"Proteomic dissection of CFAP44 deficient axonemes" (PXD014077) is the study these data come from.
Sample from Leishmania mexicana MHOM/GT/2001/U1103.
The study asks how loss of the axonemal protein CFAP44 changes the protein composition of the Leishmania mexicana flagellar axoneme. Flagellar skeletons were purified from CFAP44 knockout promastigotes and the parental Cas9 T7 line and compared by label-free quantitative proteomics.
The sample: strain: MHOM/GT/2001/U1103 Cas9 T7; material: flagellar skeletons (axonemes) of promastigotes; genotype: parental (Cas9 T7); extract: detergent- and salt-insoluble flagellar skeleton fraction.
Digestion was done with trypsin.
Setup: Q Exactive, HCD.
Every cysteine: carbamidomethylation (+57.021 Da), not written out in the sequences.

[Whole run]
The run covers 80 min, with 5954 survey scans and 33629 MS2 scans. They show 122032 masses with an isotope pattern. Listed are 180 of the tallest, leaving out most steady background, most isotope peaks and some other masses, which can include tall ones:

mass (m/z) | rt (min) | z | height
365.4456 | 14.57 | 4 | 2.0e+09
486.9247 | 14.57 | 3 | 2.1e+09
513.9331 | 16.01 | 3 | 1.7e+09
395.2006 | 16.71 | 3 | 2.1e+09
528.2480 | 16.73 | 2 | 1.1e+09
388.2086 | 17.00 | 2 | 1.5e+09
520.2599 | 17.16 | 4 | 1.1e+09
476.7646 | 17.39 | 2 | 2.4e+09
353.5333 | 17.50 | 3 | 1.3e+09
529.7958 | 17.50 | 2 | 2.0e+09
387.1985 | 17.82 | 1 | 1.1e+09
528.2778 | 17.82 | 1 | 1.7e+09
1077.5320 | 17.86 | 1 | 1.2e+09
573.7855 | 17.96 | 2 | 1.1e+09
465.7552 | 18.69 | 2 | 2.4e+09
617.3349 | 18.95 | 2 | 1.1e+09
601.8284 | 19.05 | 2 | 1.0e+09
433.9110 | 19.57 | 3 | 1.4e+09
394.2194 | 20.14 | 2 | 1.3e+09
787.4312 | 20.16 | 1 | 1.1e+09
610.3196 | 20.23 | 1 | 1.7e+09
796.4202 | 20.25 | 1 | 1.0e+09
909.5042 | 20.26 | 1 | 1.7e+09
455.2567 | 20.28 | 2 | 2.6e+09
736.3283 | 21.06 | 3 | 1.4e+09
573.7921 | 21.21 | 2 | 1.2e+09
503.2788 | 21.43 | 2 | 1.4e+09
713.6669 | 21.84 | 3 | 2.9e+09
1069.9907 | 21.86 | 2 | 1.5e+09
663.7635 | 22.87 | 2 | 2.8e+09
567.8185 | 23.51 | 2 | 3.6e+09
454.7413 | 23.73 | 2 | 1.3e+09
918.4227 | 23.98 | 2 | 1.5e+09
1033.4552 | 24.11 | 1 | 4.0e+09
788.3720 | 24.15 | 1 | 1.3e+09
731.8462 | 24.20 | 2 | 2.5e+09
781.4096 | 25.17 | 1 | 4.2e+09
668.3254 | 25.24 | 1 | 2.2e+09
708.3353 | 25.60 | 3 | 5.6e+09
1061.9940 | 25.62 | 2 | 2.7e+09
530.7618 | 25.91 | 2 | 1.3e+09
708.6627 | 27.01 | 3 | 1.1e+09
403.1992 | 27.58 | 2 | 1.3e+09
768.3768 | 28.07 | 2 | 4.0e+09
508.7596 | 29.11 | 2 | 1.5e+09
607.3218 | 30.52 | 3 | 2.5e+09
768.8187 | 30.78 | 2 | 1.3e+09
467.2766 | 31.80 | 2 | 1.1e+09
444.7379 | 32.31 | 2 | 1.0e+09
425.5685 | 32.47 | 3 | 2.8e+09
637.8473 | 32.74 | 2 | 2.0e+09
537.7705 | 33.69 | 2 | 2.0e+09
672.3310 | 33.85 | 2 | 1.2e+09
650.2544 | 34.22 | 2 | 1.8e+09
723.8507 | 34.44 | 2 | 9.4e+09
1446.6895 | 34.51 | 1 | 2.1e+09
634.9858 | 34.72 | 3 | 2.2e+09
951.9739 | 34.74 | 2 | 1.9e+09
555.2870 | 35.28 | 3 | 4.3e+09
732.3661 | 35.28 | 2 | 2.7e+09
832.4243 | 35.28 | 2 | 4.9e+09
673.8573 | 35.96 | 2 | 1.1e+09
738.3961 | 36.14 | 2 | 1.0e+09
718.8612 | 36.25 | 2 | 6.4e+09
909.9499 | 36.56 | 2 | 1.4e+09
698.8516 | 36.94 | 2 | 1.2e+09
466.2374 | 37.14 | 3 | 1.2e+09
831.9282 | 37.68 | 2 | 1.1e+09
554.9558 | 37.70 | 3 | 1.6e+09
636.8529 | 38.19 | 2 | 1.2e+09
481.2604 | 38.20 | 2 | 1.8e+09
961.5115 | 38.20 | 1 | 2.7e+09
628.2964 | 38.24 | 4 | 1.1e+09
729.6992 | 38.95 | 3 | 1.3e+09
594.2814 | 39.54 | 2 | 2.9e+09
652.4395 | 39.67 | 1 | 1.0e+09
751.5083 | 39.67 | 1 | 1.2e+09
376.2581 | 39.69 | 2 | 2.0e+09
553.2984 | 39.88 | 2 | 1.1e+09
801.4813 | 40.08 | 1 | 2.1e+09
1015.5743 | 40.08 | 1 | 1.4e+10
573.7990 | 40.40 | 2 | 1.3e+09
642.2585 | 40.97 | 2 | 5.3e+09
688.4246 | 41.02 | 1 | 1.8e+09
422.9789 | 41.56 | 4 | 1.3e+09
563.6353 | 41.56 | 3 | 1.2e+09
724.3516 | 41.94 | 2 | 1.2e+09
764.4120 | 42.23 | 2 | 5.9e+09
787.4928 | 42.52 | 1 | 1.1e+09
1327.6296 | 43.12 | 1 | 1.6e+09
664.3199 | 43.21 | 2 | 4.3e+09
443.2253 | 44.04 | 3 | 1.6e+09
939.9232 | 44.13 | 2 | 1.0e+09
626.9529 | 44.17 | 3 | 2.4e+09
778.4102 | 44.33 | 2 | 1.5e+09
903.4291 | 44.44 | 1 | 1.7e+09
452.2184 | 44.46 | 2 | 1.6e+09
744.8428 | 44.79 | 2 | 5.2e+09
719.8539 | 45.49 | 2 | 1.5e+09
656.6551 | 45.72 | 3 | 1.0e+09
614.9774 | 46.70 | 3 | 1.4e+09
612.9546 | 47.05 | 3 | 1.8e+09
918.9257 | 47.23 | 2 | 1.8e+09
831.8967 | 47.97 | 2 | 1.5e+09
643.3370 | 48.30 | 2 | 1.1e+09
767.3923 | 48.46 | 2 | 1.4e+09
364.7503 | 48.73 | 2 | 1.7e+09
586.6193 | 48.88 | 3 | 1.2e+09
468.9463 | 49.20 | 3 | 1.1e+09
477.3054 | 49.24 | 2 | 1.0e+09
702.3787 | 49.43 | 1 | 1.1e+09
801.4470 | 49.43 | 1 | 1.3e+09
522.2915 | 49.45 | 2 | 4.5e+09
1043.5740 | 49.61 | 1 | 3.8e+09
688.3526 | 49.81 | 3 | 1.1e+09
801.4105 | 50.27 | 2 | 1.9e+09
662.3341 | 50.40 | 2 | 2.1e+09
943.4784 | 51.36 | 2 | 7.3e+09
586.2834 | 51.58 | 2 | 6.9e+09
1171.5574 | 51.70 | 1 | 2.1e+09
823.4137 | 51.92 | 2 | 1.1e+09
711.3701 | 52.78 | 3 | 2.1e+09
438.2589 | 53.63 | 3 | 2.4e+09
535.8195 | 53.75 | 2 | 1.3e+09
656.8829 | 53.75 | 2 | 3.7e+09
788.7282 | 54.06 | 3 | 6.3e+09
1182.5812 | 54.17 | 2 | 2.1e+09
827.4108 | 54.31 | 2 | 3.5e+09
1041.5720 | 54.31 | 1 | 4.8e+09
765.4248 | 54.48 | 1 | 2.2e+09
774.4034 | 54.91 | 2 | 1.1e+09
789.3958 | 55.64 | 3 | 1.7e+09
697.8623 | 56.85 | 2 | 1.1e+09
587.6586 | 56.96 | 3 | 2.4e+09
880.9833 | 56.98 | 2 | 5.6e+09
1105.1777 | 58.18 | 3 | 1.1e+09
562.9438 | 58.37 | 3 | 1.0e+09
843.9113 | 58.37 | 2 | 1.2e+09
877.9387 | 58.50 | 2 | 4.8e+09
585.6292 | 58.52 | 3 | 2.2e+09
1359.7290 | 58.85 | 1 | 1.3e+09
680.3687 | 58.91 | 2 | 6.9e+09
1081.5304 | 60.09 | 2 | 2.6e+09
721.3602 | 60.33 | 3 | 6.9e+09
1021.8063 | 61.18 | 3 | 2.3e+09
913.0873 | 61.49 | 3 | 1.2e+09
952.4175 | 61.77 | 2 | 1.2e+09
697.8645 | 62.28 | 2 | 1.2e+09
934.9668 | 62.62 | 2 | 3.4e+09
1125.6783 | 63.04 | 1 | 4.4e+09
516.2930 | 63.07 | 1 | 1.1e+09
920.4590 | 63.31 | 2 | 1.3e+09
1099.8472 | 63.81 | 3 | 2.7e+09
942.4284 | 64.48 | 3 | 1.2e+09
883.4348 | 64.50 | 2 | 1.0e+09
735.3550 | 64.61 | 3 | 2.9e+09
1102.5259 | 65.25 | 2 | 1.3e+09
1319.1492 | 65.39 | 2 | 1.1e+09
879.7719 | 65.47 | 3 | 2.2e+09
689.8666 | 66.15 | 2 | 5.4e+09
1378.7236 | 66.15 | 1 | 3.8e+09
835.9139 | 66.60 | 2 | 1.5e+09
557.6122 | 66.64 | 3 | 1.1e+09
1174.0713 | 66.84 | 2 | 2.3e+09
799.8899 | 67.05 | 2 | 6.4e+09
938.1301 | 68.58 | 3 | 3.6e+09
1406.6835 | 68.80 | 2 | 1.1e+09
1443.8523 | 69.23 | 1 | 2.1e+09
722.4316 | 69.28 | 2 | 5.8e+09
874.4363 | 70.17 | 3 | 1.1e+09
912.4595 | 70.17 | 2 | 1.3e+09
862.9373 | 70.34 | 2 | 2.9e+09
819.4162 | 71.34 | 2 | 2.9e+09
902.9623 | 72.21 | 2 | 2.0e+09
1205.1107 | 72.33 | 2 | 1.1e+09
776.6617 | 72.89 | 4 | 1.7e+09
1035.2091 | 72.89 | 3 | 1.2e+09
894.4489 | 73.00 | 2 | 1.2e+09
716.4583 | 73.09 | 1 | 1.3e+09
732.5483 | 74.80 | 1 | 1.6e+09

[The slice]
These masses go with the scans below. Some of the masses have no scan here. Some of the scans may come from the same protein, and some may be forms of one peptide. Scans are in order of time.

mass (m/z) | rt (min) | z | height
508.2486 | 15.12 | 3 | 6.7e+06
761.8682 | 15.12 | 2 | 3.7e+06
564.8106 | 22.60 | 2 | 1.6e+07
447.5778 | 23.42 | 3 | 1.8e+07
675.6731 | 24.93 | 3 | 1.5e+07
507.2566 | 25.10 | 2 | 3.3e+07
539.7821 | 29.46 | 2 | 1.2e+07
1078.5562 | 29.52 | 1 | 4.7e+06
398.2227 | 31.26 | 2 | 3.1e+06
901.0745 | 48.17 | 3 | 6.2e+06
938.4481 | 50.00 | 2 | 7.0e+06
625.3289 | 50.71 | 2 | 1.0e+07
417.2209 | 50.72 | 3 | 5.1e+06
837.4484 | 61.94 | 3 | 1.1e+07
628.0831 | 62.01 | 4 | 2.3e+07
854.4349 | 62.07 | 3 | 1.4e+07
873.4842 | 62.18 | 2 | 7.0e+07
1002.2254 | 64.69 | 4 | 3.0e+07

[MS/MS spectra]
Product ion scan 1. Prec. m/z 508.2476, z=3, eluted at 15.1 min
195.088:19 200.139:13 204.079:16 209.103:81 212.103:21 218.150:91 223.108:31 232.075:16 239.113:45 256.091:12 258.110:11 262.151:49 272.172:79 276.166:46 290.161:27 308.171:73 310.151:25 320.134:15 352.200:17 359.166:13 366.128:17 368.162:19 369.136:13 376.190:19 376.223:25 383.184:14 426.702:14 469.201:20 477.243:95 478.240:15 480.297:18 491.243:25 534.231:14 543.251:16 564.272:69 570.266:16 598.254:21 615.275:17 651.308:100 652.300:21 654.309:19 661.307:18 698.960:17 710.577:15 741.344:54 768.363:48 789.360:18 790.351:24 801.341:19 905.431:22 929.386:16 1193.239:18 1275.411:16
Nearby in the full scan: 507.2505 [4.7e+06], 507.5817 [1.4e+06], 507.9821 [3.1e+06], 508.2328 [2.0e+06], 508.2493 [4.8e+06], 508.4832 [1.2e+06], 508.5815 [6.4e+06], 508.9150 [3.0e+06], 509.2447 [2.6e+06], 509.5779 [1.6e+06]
First choice: KLTHACASYDSAAK (confidence 95%)
What each peak is: 218.150 [y2]; 376.223 [y4]; 491.243 [y5]; 654.309 [y6]; 741.344 [y7]; 480.297 [b4]; 276.166 [b5²⁺]; 200.139 [y2-H2O]; 383.184 [b7-NH3²⁺]; 426.702 [b8-NH3²⁺]
Probably co-isolated: AVHGSSTQHMAEAASSTNSR, 4+, precursor 507.98. Ions: 262.151 [y2]; 308.171 [b3]; 477.243 [y4]; 564.272 [y5]; 651.308 [y6]; 768.363 [b8]

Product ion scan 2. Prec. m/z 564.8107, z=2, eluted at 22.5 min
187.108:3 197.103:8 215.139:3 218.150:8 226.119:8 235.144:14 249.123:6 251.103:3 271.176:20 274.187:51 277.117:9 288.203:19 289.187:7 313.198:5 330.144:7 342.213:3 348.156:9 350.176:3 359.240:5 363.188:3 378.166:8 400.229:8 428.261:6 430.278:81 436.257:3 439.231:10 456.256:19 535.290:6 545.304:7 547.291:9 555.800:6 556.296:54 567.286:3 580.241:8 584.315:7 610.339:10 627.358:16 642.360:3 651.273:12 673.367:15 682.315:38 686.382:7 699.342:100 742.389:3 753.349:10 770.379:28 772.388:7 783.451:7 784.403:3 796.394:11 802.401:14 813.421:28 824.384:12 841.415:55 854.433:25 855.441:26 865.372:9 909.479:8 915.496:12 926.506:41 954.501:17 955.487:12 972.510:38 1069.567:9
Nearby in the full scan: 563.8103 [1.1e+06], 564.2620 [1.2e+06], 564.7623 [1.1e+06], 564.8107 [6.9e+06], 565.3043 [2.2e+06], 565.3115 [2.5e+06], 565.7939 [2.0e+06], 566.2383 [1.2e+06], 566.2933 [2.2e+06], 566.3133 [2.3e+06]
First choice: RGLEQDAALR (confidence 99%)
What each peak is: 288.203 [y2]; 359.240 [y3]; 430.278 [y4]; 545.304 [y5]; 673.367 [y6]; 802.401 [y7]; 915.496 [y8]; 972.510 [y9]; 456.256 [b4]; 584.315 [b5]; 699.342 [b6]; 350.176 [b6²⁺]; 770.379 [b7]; 841.415 [b8]; 954.501 [b9]; 271.176 [y2-NH3]; 342.213 [y3-NH3]; 955.487 [y9-NH3]; 197.103 [b2-NH3]; 439.231 [b4-NH3]; 567.286 [b5-NH3]; 682.315 [b6-NH3]; 753.349 [b7-NH3]; 824.384 [b8-NH3]; 428.261 [a4]; 742.389 [a7]; 813.421 [a8]; 926.506 [a9]; 555.800 [prec-H2O²⁺]; 556.296 [prec-NH3²⁺]

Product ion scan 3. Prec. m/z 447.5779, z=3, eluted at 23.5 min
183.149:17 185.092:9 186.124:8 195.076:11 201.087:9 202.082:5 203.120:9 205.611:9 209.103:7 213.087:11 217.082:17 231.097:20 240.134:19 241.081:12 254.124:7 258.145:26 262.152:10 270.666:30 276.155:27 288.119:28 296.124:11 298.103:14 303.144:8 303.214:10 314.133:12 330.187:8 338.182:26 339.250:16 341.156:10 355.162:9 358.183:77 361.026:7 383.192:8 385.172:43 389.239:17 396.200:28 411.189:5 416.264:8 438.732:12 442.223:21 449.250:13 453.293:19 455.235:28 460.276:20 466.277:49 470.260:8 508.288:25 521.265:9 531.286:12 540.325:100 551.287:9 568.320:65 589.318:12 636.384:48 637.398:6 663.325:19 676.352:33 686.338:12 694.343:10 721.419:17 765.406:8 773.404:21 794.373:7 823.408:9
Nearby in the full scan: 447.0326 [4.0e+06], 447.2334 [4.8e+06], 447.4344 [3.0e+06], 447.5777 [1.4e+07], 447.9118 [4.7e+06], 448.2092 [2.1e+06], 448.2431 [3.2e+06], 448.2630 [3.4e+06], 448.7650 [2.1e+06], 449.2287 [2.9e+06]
First choice: SNRPIPSEAIEK (confidence 99%)
What each peak is: 276.155 [y2]; 389.239 [y3]; 460.276 [y4]; 589.318 [y5]; 676.352 [y6]; 773.404 [y7]; 202.082 [b2]; 358.183 [b3]; 455.235 [b4]; 568.320 [b5]; 258.145 [y2-H2O]; 341.156 [b3-NH3]; 551.287 [b5-NH3]; 330.187 [a3]; 540.325 [a5]; 288.119 [internal-SEA]; 296.124 [internal-PSE-H2O]; 314.133 [internal-PSE]; 385.172 [internal-PSEA]

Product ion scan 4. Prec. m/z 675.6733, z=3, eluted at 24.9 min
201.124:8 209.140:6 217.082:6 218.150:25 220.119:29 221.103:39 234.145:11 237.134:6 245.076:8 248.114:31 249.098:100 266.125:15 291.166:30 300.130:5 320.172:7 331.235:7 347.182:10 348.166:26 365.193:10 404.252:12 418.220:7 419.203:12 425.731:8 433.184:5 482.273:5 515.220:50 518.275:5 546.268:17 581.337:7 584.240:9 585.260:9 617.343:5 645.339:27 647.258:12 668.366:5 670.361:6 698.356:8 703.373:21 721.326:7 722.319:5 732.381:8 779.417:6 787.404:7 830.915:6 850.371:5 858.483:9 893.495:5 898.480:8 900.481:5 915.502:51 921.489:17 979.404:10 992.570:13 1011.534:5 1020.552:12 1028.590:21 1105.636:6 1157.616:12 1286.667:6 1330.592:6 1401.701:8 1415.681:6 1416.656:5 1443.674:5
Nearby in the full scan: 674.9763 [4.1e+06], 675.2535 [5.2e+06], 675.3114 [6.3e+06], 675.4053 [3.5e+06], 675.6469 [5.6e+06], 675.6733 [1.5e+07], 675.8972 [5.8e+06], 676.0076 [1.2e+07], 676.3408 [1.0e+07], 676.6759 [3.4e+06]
First choice: QHVASTDEELGGARDQLAK (confidence 99%)
What each peak is: 218.150 [y2]; 331.235 [y3]; 858.483 [y8]; 915.502 [y9]; 1028.590 [y10]; 1157.616 [y11]; 1286.667 [y12]; 1401.701 [y13]; 830.915 [y16²⁺]; 266.125 [b2]; 365.193 [b3]; 201.124 [y2-NH3]; 898.480 [y9-NH3]; 248.114 [b2-H2O]; 249.098 [b2-NH3]; 347.182 [b3-H2O]; 348.166 [b3-NH3]; 418.220 [b4-H2O]; 419.203 [b4-NH3]; 721.326 [b7-H2O]; 722.319 [b7-NH3]; 850.371 [b8-H2O]; 979.404 [b9-H2O]; 209.140 [internal-HV-CO]; 217.082 [internal-TD]; 237.134 [internal-HV]; 245.076 [internal-DE]

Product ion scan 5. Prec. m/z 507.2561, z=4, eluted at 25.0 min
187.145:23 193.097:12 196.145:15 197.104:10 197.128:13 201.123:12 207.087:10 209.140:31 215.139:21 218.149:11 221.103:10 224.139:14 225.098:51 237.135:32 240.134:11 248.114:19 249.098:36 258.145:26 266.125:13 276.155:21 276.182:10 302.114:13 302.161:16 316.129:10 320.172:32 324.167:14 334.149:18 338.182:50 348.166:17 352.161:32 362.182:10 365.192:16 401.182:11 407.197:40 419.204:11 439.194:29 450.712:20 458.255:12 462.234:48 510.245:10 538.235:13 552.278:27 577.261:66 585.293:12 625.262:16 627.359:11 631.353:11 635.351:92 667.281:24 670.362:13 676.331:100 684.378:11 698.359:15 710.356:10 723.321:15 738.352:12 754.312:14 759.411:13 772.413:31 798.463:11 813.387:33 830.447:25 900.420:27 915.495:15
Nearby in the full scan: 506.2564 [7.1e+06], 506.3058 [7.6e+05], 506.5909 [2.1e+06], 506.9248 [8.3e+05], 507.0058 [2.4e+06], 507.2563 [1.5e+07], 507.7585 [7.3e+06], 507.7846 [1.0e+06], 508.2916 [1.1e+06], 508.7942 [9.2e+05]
First choice: QHVASTDEELGGARDQLAK at M+1 (confidence 60%); other (confidence 40%)
What each peak is: 218.149 [y2]; 915.495 [y9]; 458.255 [y9²⁺]; 266.125 [b2]; 365.192 [b3]; 201.123 [y2-NH3]; 248.114 [b2-H2O]; 249.098 [b2-NH3]; 348.166 [b3-NH3]; 419.204 [b4-NH3]

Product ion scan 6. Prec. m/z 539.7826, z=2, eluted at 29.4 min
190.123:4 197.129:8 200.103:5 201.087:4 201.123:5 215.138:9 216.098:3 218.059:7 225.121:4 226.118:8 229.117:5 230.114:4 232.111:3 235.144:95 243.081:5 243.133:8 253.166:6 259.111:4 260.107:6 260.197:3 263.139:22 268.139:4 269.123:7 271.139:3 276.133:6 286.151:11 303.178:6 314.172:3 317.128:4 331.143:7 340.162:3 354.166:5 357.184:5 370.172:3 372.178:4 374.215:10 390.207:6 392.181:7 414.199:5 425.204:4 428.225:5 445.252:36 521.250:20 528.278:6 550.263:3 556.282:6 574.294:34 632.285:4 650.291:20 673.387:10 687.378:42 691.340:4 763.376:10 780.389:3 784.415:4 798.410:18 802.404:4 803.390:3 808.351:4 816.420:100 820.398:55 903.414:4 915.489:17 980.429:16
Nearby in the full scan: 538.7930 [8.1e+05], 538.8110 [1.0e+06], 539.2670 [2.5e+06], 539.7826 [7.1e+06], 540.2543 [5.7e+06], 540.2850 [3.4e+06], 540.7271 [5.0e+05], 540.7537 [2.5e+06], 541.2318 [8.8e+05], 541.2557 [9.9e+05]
First choice: YVELEAAQR (confidence 99%)
What each peak is: 303.178 [y2]; 374.215 [y3]; 445.252 [y4]; 574.294 [y5]; 687.378 [y6]; 816.420 [y7]; 915.489 [y8]; 263.139 [b2]; 392.181 [b3]; 286.151 [y2-NH3]; 357.184 [y3-NH3]; 428.225 [y4-NH3]; 556.282 [y5-H2O]; 798.410 [y7-H2O]; 235.144 [a2]; 200.103 [internal-AQ]; 201.087 [internal-EA]; 201.123 [internal-VE-CO]; 215.138 [internal-EL-CO]; 225.121 [internal-EL-H2O]; 229.117 [internal-VE]; 243.133 [internal-EL]; 271.139 [internal-AAQ]; 314.172 [internal-LEA]; 354.166 [internal-ELE-H2O]; 372.178 [internal-ELE]
Probably co-isolated: VCGLEMSQR, 2+, precursor 540.25. Ions: 260.107 [b2]; 317.128 [b3]; 390.207 [y3]; 521.250 [y4]; 650.291 [y5]; 763.376 [y6]; 820.398 [y7]; 980.429 [y8]

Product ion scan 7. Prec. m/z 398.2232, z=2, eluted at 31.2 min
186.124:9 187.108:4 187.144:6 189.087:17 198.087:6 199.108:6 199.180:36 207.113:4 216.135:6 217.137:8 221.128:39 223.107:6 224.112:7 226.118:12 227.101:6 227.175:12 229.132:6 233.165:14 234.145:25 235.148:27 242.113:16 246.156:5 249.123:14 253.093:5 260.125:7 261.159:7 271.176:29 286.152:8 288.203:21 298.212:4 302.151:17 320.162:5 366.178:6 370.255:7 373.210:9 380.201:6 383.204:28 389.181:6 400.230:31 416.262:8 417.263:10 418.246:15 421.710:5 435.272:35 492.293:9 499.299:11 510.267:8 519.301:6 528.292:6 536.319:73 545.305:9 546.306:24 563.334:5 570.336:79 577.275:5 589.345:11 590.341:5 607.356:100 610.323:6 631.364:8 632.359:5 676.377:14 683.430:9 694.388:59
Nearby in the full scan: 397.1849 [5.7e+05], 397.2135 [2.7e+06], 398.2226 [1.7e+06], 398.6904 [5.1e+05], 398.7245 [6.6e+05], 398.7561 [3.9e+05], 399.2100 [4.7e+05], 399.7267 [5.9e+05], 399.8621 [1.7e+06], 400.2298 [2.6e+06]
First choice: TSATFLR (confidence 99%)
What each peak is: 288.203 [y2]; 435.272 [y3]; 536.319 [y4]; 607.356 [y5]; 694.388 [y6]; 189.087 [b2]; 260.125 [b3]; 271.176 [y2-NH3]; 417.263 [y3-H2O]; 418.246 [y3-NH3]; 589.345 [y5-H2O]; 676.377 [y6-H2O]; 242.113 [b3-H2O]; 302.151 [internal-ATF-H2O]; 320.162 [internal-ATF]
Probably co-isolated: LIAVPQR, 2+, precursor 398.76. Ions: 227.175 [b2]; 298.212 [b3]; 400.230 [y3]; 499.299 [y4]; 570.336 [y5]

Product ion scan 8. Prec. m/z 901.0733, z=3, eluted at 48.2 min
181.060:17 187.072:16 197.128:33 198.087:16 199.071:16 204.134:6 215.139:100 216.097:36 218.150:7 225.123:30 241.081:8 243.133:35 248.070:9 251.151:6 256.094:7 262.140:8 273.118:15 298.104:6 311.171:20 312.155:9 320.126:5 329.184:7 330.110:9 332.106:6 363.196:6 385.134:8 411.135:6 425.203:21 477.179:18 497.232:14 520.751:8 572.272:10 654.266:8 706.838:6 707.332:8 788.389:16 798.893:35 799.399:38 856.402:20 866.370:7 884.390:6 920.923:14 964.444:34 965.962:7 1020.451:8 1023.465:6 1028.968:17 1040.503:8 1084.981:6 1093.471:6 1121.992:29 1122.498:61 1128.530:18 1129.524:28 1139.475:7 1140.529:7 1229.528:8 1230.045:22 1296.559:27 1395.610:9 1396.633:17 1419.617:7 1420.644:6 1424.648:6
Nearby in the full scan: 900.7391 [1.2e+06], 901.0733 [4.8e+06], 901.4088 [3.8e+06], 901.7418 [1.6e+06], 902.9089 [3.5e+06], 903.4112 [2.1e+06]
First choice: ELSQGEESEDAIVSADRFCTSVDR at M+1 (confidence 90%)
What each peak is: 884.390 [y7]; 1040.503 [y8]; 520.751 [y8²⁺]; 706.838 [y12²⁺]; 798.893 [y14²⁺]; 856.402 [y15²⁺]; 920.923 [y16²⁺]; 964.444 [y17²⁺]; 1028.968 [y18²⁺]; 1093.471 [y19²⁺]; 1121.992 [y20²⁺]; 1229.528 [y22²⁺]; 243.133 [b2]; 273.118 [y2-NH3]; 866.370 [y7-H2O]; 1023.465 [y8-NH3]; 1296.559 [y11-NH3]; 1395.610 [y12-NH3]; 1020.451 [y18-NH3²⁺]; 1084.981 [y19-NH3²⁺]; 225.123 [b2-H2O]; 312.155 [b3-H2O]; 497.232 [b5-H2O]; 215.139 [a2]; 187.072 [internal-GE]; 198.087 [internal-SQ-H2O]; 216.097 [internal-SQ]; 311.171 [internal-LSQ-H2O]; 329.184 [internal-LSQ]; 332.106 [internal-SED]; 799.399 [y14²⁺+i]; 1122.498 [y20²⁺+i]

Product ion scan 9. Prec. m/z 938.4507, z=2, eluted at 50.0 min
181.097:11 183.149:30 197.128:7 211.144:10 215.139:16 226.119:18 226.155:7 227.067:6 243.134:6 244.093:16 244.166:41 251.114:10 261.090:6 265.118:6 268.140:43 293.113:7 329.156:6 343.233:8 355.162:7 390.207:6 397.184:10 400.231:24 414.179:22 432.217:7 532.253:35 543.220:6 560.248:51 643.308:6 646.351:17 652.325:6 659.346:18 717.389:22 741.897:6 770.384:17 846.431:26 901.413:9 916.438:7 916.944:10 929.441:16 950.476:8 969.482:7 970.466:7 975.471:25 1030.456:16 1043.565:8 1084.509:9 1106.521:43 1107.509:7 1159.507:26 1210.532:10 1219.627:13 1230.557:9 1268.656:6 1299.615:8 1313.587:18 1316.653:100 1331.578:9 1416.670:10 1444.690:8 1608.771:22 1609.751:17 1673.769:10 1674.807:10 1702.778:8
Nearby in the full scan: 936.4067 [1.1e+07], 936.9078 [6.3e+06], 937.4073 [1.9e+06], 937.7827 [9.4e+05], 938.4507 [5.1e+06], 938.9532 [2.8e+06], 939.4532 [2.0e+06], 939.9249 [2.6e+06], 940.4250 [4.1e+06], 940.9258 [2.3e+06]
First choice: (pyro)-QRYEPIMEEATIQER (confidence 99%)
What each peak is: 432.217 [y3]; 646.351 [y5]; 717.389 [y6]; 846.431 [y7]; 975.471 [y8]; 1106.521 [y9]; 1316.653 [y11]; 1608.771 [y13]; 268.140 [b2]; 560.248 [b4]; 770.384 [b6]; 901.413 [b7]; 1030.456 [b8]; 1159.507 [b9]; 1230.557 [b10]; 1331.578 [b11]; 1444.690 [b12]; 1299.615 [y11-NH3]; 251.114 [b2-NH3]; 414.179 [b3-NH3]; 543.220 [b4-NH3]; 1313.587 [b11-H2O]; 532.253 [a4]; 929.441 [prec-H2O²⁺]; 183.149 [internal-PI-CO]; 197.128 [internal-TI-H2O]; 211.144 [internal-PI]; 215.139 [internal-TI]; 261.090 [internal-ME]; 265.118 [internal-YE-CO]; 293.113 [internal-YE]

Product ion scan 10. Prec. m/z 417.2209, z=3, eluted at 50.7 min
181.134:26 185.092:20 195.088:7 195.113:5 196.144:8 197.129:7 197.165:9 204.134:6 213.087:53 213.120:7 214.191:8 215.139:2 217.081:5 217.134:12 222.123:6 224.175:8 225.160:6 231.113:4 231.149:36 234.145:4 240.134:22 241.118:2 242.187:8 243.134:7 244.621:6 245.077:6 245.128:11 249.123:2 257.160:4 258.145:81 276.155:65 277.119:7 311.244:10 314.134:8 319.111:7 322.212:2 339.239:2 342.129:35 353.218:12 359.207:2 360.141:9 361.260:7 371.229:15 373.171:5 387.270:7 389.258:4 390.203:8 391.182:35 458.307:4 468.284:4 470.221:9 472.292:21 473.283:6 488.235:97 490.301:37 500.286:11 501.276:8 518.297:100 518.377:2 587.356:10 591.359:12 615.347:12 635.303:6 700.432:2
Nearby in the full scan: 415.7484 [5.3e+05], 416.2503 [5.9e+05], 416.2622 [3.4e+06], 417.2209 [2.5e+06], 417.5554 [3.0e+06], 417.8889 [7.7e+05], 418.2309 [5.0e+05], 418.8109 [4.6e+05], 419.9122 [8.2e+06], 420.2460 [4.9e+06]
First choice: KIEFPFPDEK (confidence 99%)
What each peak is: 276.155 [y2]; 391.182 [y3]; 488.235 [y4]; 244.621 [y4²⁺]; 635.303 [y5]; 242.187 [b2]; 371.229 [b3]; 518.297 [b4]; 615.347 [b5]; 258.145 [y2-H2O]; 373.171 [y3-H2O]; 470.221 [y4-H2O]; 224.175 [b2-H2O]; 225.160 [b2-NH3]; 353.218 [b3-H2O]; 500.286 [b4-H2O]; 214.191 [a2]; 490.301 [a4]; 587.356 [a5]; 185.092 [internal-PD-CO]; 213.087 [internal-PD]; 215.139 [internal-IE-CO]; 217.081 [internal-DE-CO]; 217.134 [internal-FP-CO]; 243.134 [internal-IE]; 245.077 [internal-DE]; 245.128 [internal-FP]; 249.123 [internal-EF-CO]; 277.119 [internal-EF]; 342.129 [internal-PDE]; 390.203 [internal-IEF]

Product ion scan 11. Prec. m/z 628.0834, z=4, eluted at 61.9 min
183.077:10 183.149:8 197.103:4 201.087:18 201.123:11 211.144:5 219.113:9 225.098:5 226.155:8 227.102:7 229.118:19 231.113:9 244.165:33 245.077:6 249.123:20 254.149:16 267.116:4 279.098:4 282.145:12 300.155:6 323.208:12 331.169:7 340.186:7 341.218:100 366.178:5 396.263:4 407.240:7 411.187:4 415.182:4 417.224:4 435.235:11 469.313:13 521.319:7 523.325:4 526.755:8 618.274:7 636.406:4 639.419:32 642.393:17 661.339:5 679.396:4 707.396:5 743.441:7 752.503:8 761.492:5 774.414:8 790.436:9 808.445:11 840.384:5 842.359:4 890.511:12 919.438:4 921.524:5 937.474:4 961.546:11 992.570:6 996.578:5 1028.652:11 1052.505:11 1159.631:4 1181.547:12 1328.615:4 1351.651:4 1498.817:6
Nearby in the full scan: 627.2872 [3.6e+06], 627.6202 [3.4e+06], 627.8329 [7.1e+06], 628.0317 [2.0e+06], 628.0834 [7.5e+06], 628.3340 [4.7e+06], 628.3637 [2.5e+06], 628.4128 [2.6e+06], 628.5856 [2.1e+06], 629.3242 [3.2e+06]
First choice: EAVEFPLSHPELYDEIGIKPPK at M+1 (confidence 90%)
What each peak is: 244.165 [y2]; 341.218 [y3]; 469.313 [y4]; 639.419 [y6]; 752.503 [y7]; 996.578 [y9]; 1159.631 [y10]; 1498.817 [y13]; 201.087 [b2]; 300.155 [b3]; 226.155 [y2-H2O]; 323.208 [y3-H2O]; 183.077 [b2-H2O]; 282.145 [b3-H2O]; 411.187 [b4-H2O]; 340.186 [internal-PEL]; 396.263 [internal-GIKP]; 415.182 [internal-DEIG]; 435.235 [internal-PLSH]; 618.274 [internal-PELYD]

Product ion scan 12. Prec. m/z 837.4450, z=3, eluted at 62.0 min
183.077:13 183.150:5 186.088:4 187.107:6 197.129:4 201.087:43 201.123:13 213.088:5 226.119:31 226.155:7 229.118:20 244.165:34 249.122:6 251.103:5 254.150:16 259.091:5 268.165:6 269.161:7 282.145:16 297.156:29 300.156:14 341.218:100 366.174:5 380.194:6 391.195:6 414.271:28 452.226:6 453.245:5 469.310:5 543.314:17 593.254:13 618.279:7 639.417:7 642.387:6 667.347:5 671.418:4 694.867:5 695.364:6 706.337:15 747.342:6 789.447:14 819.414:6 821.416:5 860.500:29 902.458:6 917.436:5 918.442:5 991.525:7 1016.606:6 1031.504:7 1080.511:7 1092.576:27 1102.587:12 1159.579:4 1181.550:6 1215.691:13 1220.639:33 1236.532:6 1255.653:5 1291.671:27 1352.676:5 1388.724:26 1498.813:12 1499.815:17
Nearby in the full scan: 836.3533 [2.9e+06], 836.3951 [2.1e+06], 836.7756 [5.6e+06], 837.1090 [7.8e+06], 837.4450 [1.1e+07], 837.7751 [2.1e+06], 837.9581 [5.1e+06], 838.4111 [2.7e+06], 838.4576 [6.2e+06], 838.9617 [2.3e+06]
First choice: EAVEFPLSHPELYDEIGIKPPK at M+2 (confidence 90%)
What each peak is: 244.165 [y2]; 341.218 [y3]; 469.310 [y4]; 639.417 [y6]; 1498.813 [y13]; 201.087 [b2]; 300.156 [b3]; 226.155 [y2-H2O]; 183.077 [b2-H2O]; 282.145 [b3-H2O]; 618.279 [internal-PELYD]; 1499.815 [y13+i]

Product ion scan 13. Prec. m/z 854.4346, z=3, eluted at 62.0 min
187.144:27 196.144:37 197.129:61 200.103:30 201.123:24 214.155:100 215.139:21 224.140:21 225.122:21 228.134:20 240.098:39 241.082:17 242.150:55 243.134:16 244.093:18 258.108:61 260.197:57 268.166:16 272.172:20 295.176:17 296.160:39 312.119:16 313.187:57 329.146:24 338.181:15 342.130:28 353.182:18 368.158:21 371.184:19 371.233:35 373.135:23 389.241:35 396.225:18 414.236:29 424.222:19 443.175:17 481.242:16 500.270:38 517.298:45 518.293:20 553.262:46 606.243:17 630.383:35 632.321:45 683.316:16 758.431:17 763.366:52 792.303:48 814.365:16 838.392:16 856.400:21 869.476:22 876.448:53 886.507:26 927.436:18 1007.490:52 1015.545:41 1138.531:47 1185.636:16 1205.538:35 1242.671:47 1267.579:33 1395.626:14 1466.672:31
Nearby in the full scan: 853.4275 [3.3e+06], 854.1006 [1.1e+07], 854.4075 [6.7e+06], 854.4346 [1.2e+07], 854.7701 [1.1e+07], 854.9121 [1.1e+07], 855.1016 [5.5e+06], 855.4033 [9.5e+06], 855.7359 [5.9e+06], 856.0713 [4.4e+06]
First choice: VDKAPEDTYADIGGLEQQIQEIK at M+1 (confidence 99%)
What each peak is: 260.197 [y2]; 389.241 [y3]; 517.298 [y4]; 630.383 [y5]; 758.431 [y6]; 886.507 [y7]; 1015.545 [y8]; 1185.636 [y10]; 1242.671 [y11]; 414.236 [b4]; 856.400 [b8]; 1205.538 [b11]; 371.233 [y3-H2O]; 500.270 [y4-NH3]; 869.476 [y7-NH3]; 396.225 [b4-H2O]; 838.392 [b8-H2O]; 228.134 [internal-IGG]; 342.130 [internal-PED]; 443.175 [internal-PEDT]; 606.243 [internal-PEDTY]

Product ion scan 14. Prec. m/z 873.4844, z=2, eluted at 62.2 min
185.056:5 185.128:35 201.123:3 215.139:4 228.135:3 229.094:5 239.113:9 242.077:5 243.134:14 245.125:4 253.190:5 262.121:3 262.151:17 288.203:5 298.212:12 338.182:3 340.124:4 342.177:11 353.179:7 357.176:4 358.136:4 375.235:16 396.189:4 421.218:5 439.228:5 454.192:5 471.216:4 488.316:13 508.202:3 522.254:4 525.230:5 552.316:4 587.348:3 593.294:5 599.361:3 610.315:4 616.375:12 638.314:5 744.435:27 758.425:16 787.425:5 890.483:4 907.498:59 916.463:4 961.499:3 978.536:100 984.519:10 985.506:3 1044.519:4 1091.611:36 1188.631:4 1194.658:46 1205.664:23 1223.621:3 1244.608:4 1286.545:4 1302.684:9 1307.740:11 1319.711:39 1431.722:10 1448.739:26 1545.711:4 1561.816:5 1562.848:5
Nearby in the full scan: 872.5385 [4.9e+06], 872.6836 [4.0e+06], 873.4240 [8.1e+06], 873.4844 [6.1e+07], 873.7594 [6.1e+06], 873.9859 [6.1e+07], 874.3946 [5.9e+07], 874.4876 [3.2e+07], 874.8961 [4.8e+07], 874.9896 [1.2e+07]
First choice: ALLENNLAYQQLLSR (confidence 99%)
What each peak is: 262.151 [y2]; 375.235 [y3]; 488.316 [y4]; 616.375 [y5]; 744.435 [y6]; 907.498 [y7]; 978.536 [y8]; 1091.611 [y9]; 1205.664 [y10]; 1319.711 [y11]; 1448.739 [y12]; 185.128 [b2]; 298.212 [b3]; 245.125 [y2-NH3]; 1188.631 [y10-NH3]; 1302.684 [y11-NH3]; 1431.722 [y12-NH3]; 638.314 [b6-NH3]; 984.519 [b9-H2O]; 985.506 [b9-NH3]; 201.123 [internal-LS]; 215.139 [internal-LE-CO]; 228.135 [internal-NL]; 229.094 [internal-NN]; 243.134 [internal-LE]; 340.124 [internal-ENN-H2O]; 342.177 [internal-NNL]; 357.176 [internal-LEN]; 358.136 [internal-ENN]; 471.216 [internal-LENN]

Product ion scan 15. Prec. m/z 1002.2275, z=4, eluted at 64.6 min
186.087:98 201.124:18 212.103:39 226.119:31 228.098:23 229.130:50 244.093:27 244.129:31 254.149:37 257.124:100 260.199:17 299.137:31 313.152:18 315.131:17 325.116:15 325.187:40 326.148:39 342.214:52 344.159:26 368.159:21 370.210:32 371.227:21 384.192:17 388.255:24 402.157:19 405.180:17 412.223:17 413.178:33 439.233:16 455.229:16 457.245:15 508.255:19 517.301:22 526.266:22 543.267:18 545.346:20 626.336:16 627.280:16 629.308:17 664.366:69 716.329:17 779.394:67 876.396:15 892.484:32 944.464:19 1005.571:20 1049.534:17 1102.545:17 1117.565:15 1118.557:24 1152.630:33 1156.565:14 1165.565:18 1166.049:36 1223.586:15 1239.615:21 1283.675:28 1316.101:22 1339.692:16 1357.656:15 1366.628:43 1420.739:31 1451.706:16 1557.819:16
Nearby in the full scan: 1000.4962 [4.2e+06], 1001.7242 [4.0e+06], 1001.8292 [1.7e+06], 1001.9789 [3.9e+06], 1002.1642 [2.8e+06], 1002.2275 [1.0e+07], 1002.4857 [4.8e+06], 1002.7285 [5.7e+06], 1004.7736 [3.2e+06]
First choice: GGAALSSSASAATAAVTGQDGEESN(deam)AANHHMFLIDFEQLK at M+1 (confidence 45%); GGAALSSSASAATAAVTGQDGEESNAAN(deam)HHMFLIDFEQLK at M+1 (confidence 35%); other (confidence 20%)
What each peak is under the best match: 260.199 [y2]; 388.255 [y3]; 517.301 [y4]; 664.366 [y5]; 779.394 [y6]; 892.484 [y7]; 1005.571 [y8]; 1152.630 [y9]; 1283.675 [y10]; 1420.739 [y11]; 1557.819 [y12]; 1166.049 [y20²⁺]; 1316.101 [y23²⁺]; 1366.628 [y24²⁺]; 186.087 [b3]; 257.124 [b4]; 370.210 [b5]; 457.245 [b6]; 371.227 [y3-NH3]; 439.233 [b6-H2O]; 526.266 [b7-H2O]; 1156.565 [b15-H2O]; 229.130 [a4]; 342.214 [a5]; 201.124 [internal-LS]; 226.119 [internal-AAT-H2O]; 244.093 [internal-QD]; 244.129 [internal-AAT]; 405.180 [internal-FEQ]

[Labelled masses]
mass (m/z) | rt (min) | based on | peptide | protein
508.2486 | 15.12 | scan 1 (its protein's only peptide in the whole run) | KLTHACASYDSAAK | BAR domain-containing protein (E9AWB2) (rests on one peptide)
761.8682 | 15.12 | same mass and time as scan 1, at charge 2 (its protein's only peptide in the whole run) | KLTHACASYDSAAK | BAR domain-containing protein (E9AWB2) (rests on one peptide)
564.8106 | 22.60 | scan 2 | RGLEQDAALR | CCDC113/CCDC96 coiled-coil domain-containing protein (E9APL4)
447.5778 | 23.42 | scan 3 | SNRPIPSEAIEK | CCDC113/CCDC96 coiled-coil domain-containing protein (E9APL4)
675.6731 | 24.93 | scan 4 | QHVASTDEELGGARDQLAK | CCDC113/CCDC96 coiled-coil domain-containing protein (E9APL4)
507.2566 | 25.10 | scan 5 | QHVASTDEELGGARDQLAK at M+1 (uncertain) | CCDC113/CCDC96 coiled-coil domain-containing protein (E9APL4), if the peptide is right
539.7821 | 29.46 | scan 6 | YVELEAAQR | CCDC113/CCDC96 coiled-coil domain-containing protein (E9APL4)
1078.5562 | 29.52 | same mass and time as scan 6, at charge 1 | YVELEAAQR | CCDC113/CCDC96 coiled-coil domain-containing protein (E9APL4)
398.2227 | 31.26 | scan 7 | TSATFLR | 26S proteasome regulatory subunit 4 homolog (E9APD3)
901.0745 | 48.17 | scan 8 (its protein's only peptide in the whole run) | ELSQGEESEDAIVSADRFCTSVDR at M+1 | BAR domain-containing protein (E9AWB2) (rests on one peptide)
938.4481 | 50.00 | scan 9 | (pyro)-QRYEPIMEEATIQER | CCDC113/CCDC96 coiled-coil domain-containing protein (E9APL4)
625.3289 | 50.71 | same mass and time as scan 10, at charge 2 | KIEFPFPDEK | 26S proteasome regulatory subunit 4 homolog (E9APD3)
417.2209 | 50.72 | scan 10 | KIEFPFPDEK | 26S proteasome regulatory subunit 4 homolog (E9APD3)
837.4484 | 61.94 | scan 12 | EAVEFPLSHPELYDEIGIKPPK at M+2 | 26S proteasome regulatory subunit 4 homolog (E9APD3)
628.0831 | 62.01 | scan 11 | EAVEFPLSHPELYDEIGIKPPK at M+1 | 26S proteasome regulatory subunit 4 homolog (E9APD3)
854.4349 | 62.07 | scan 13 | VDKAPEDTYADIGGLEQQIQEIK at M+1 | 26S proteasome regulatory subunit 4 homolog (E9APD3)
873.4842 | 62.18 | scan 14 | ALLENNLAYQQLLSR | CCDC113/CCDC96 coiled-coil domain-containing protein (E9APL4)
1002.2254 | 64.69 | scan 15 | GGAALSSSASAATAAVTGQDGEESN(deam)AANHHMFLIDFEQLK at M+1 (only a guess) | CCDC113/CCDC96 coiled-coil domain-containing protein (E9APL4), if the peptide is right

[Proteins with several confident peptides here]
- Scans 1 and 8: 2 peptides of BAR domain-containing protein (LMXM_23_1000, E9AWB2). These scans cover residues 16-29 and 51-74 of its 232 residues.
- Scans 2, 3, 4, 6, 9 and 14: 6 peptides of CCDC113/CCDC96 coiled-coil domain-containing protein (LMXM_14_0210, E9APL4). These scans cover residues 33-42, 110-124, 180-194, 212-232 and 347-365 of its 443 residues. Scans 5 and 15 may belong here too.
- Scans 7, 10, 11, 12 and 13: 4 peptides of 26S proteasome regulatory subunit 4 homolog (LMXM_13_1090, E9APD3). These scans cover residues 174-218, 241-247 and 348-357 of its 438 residues.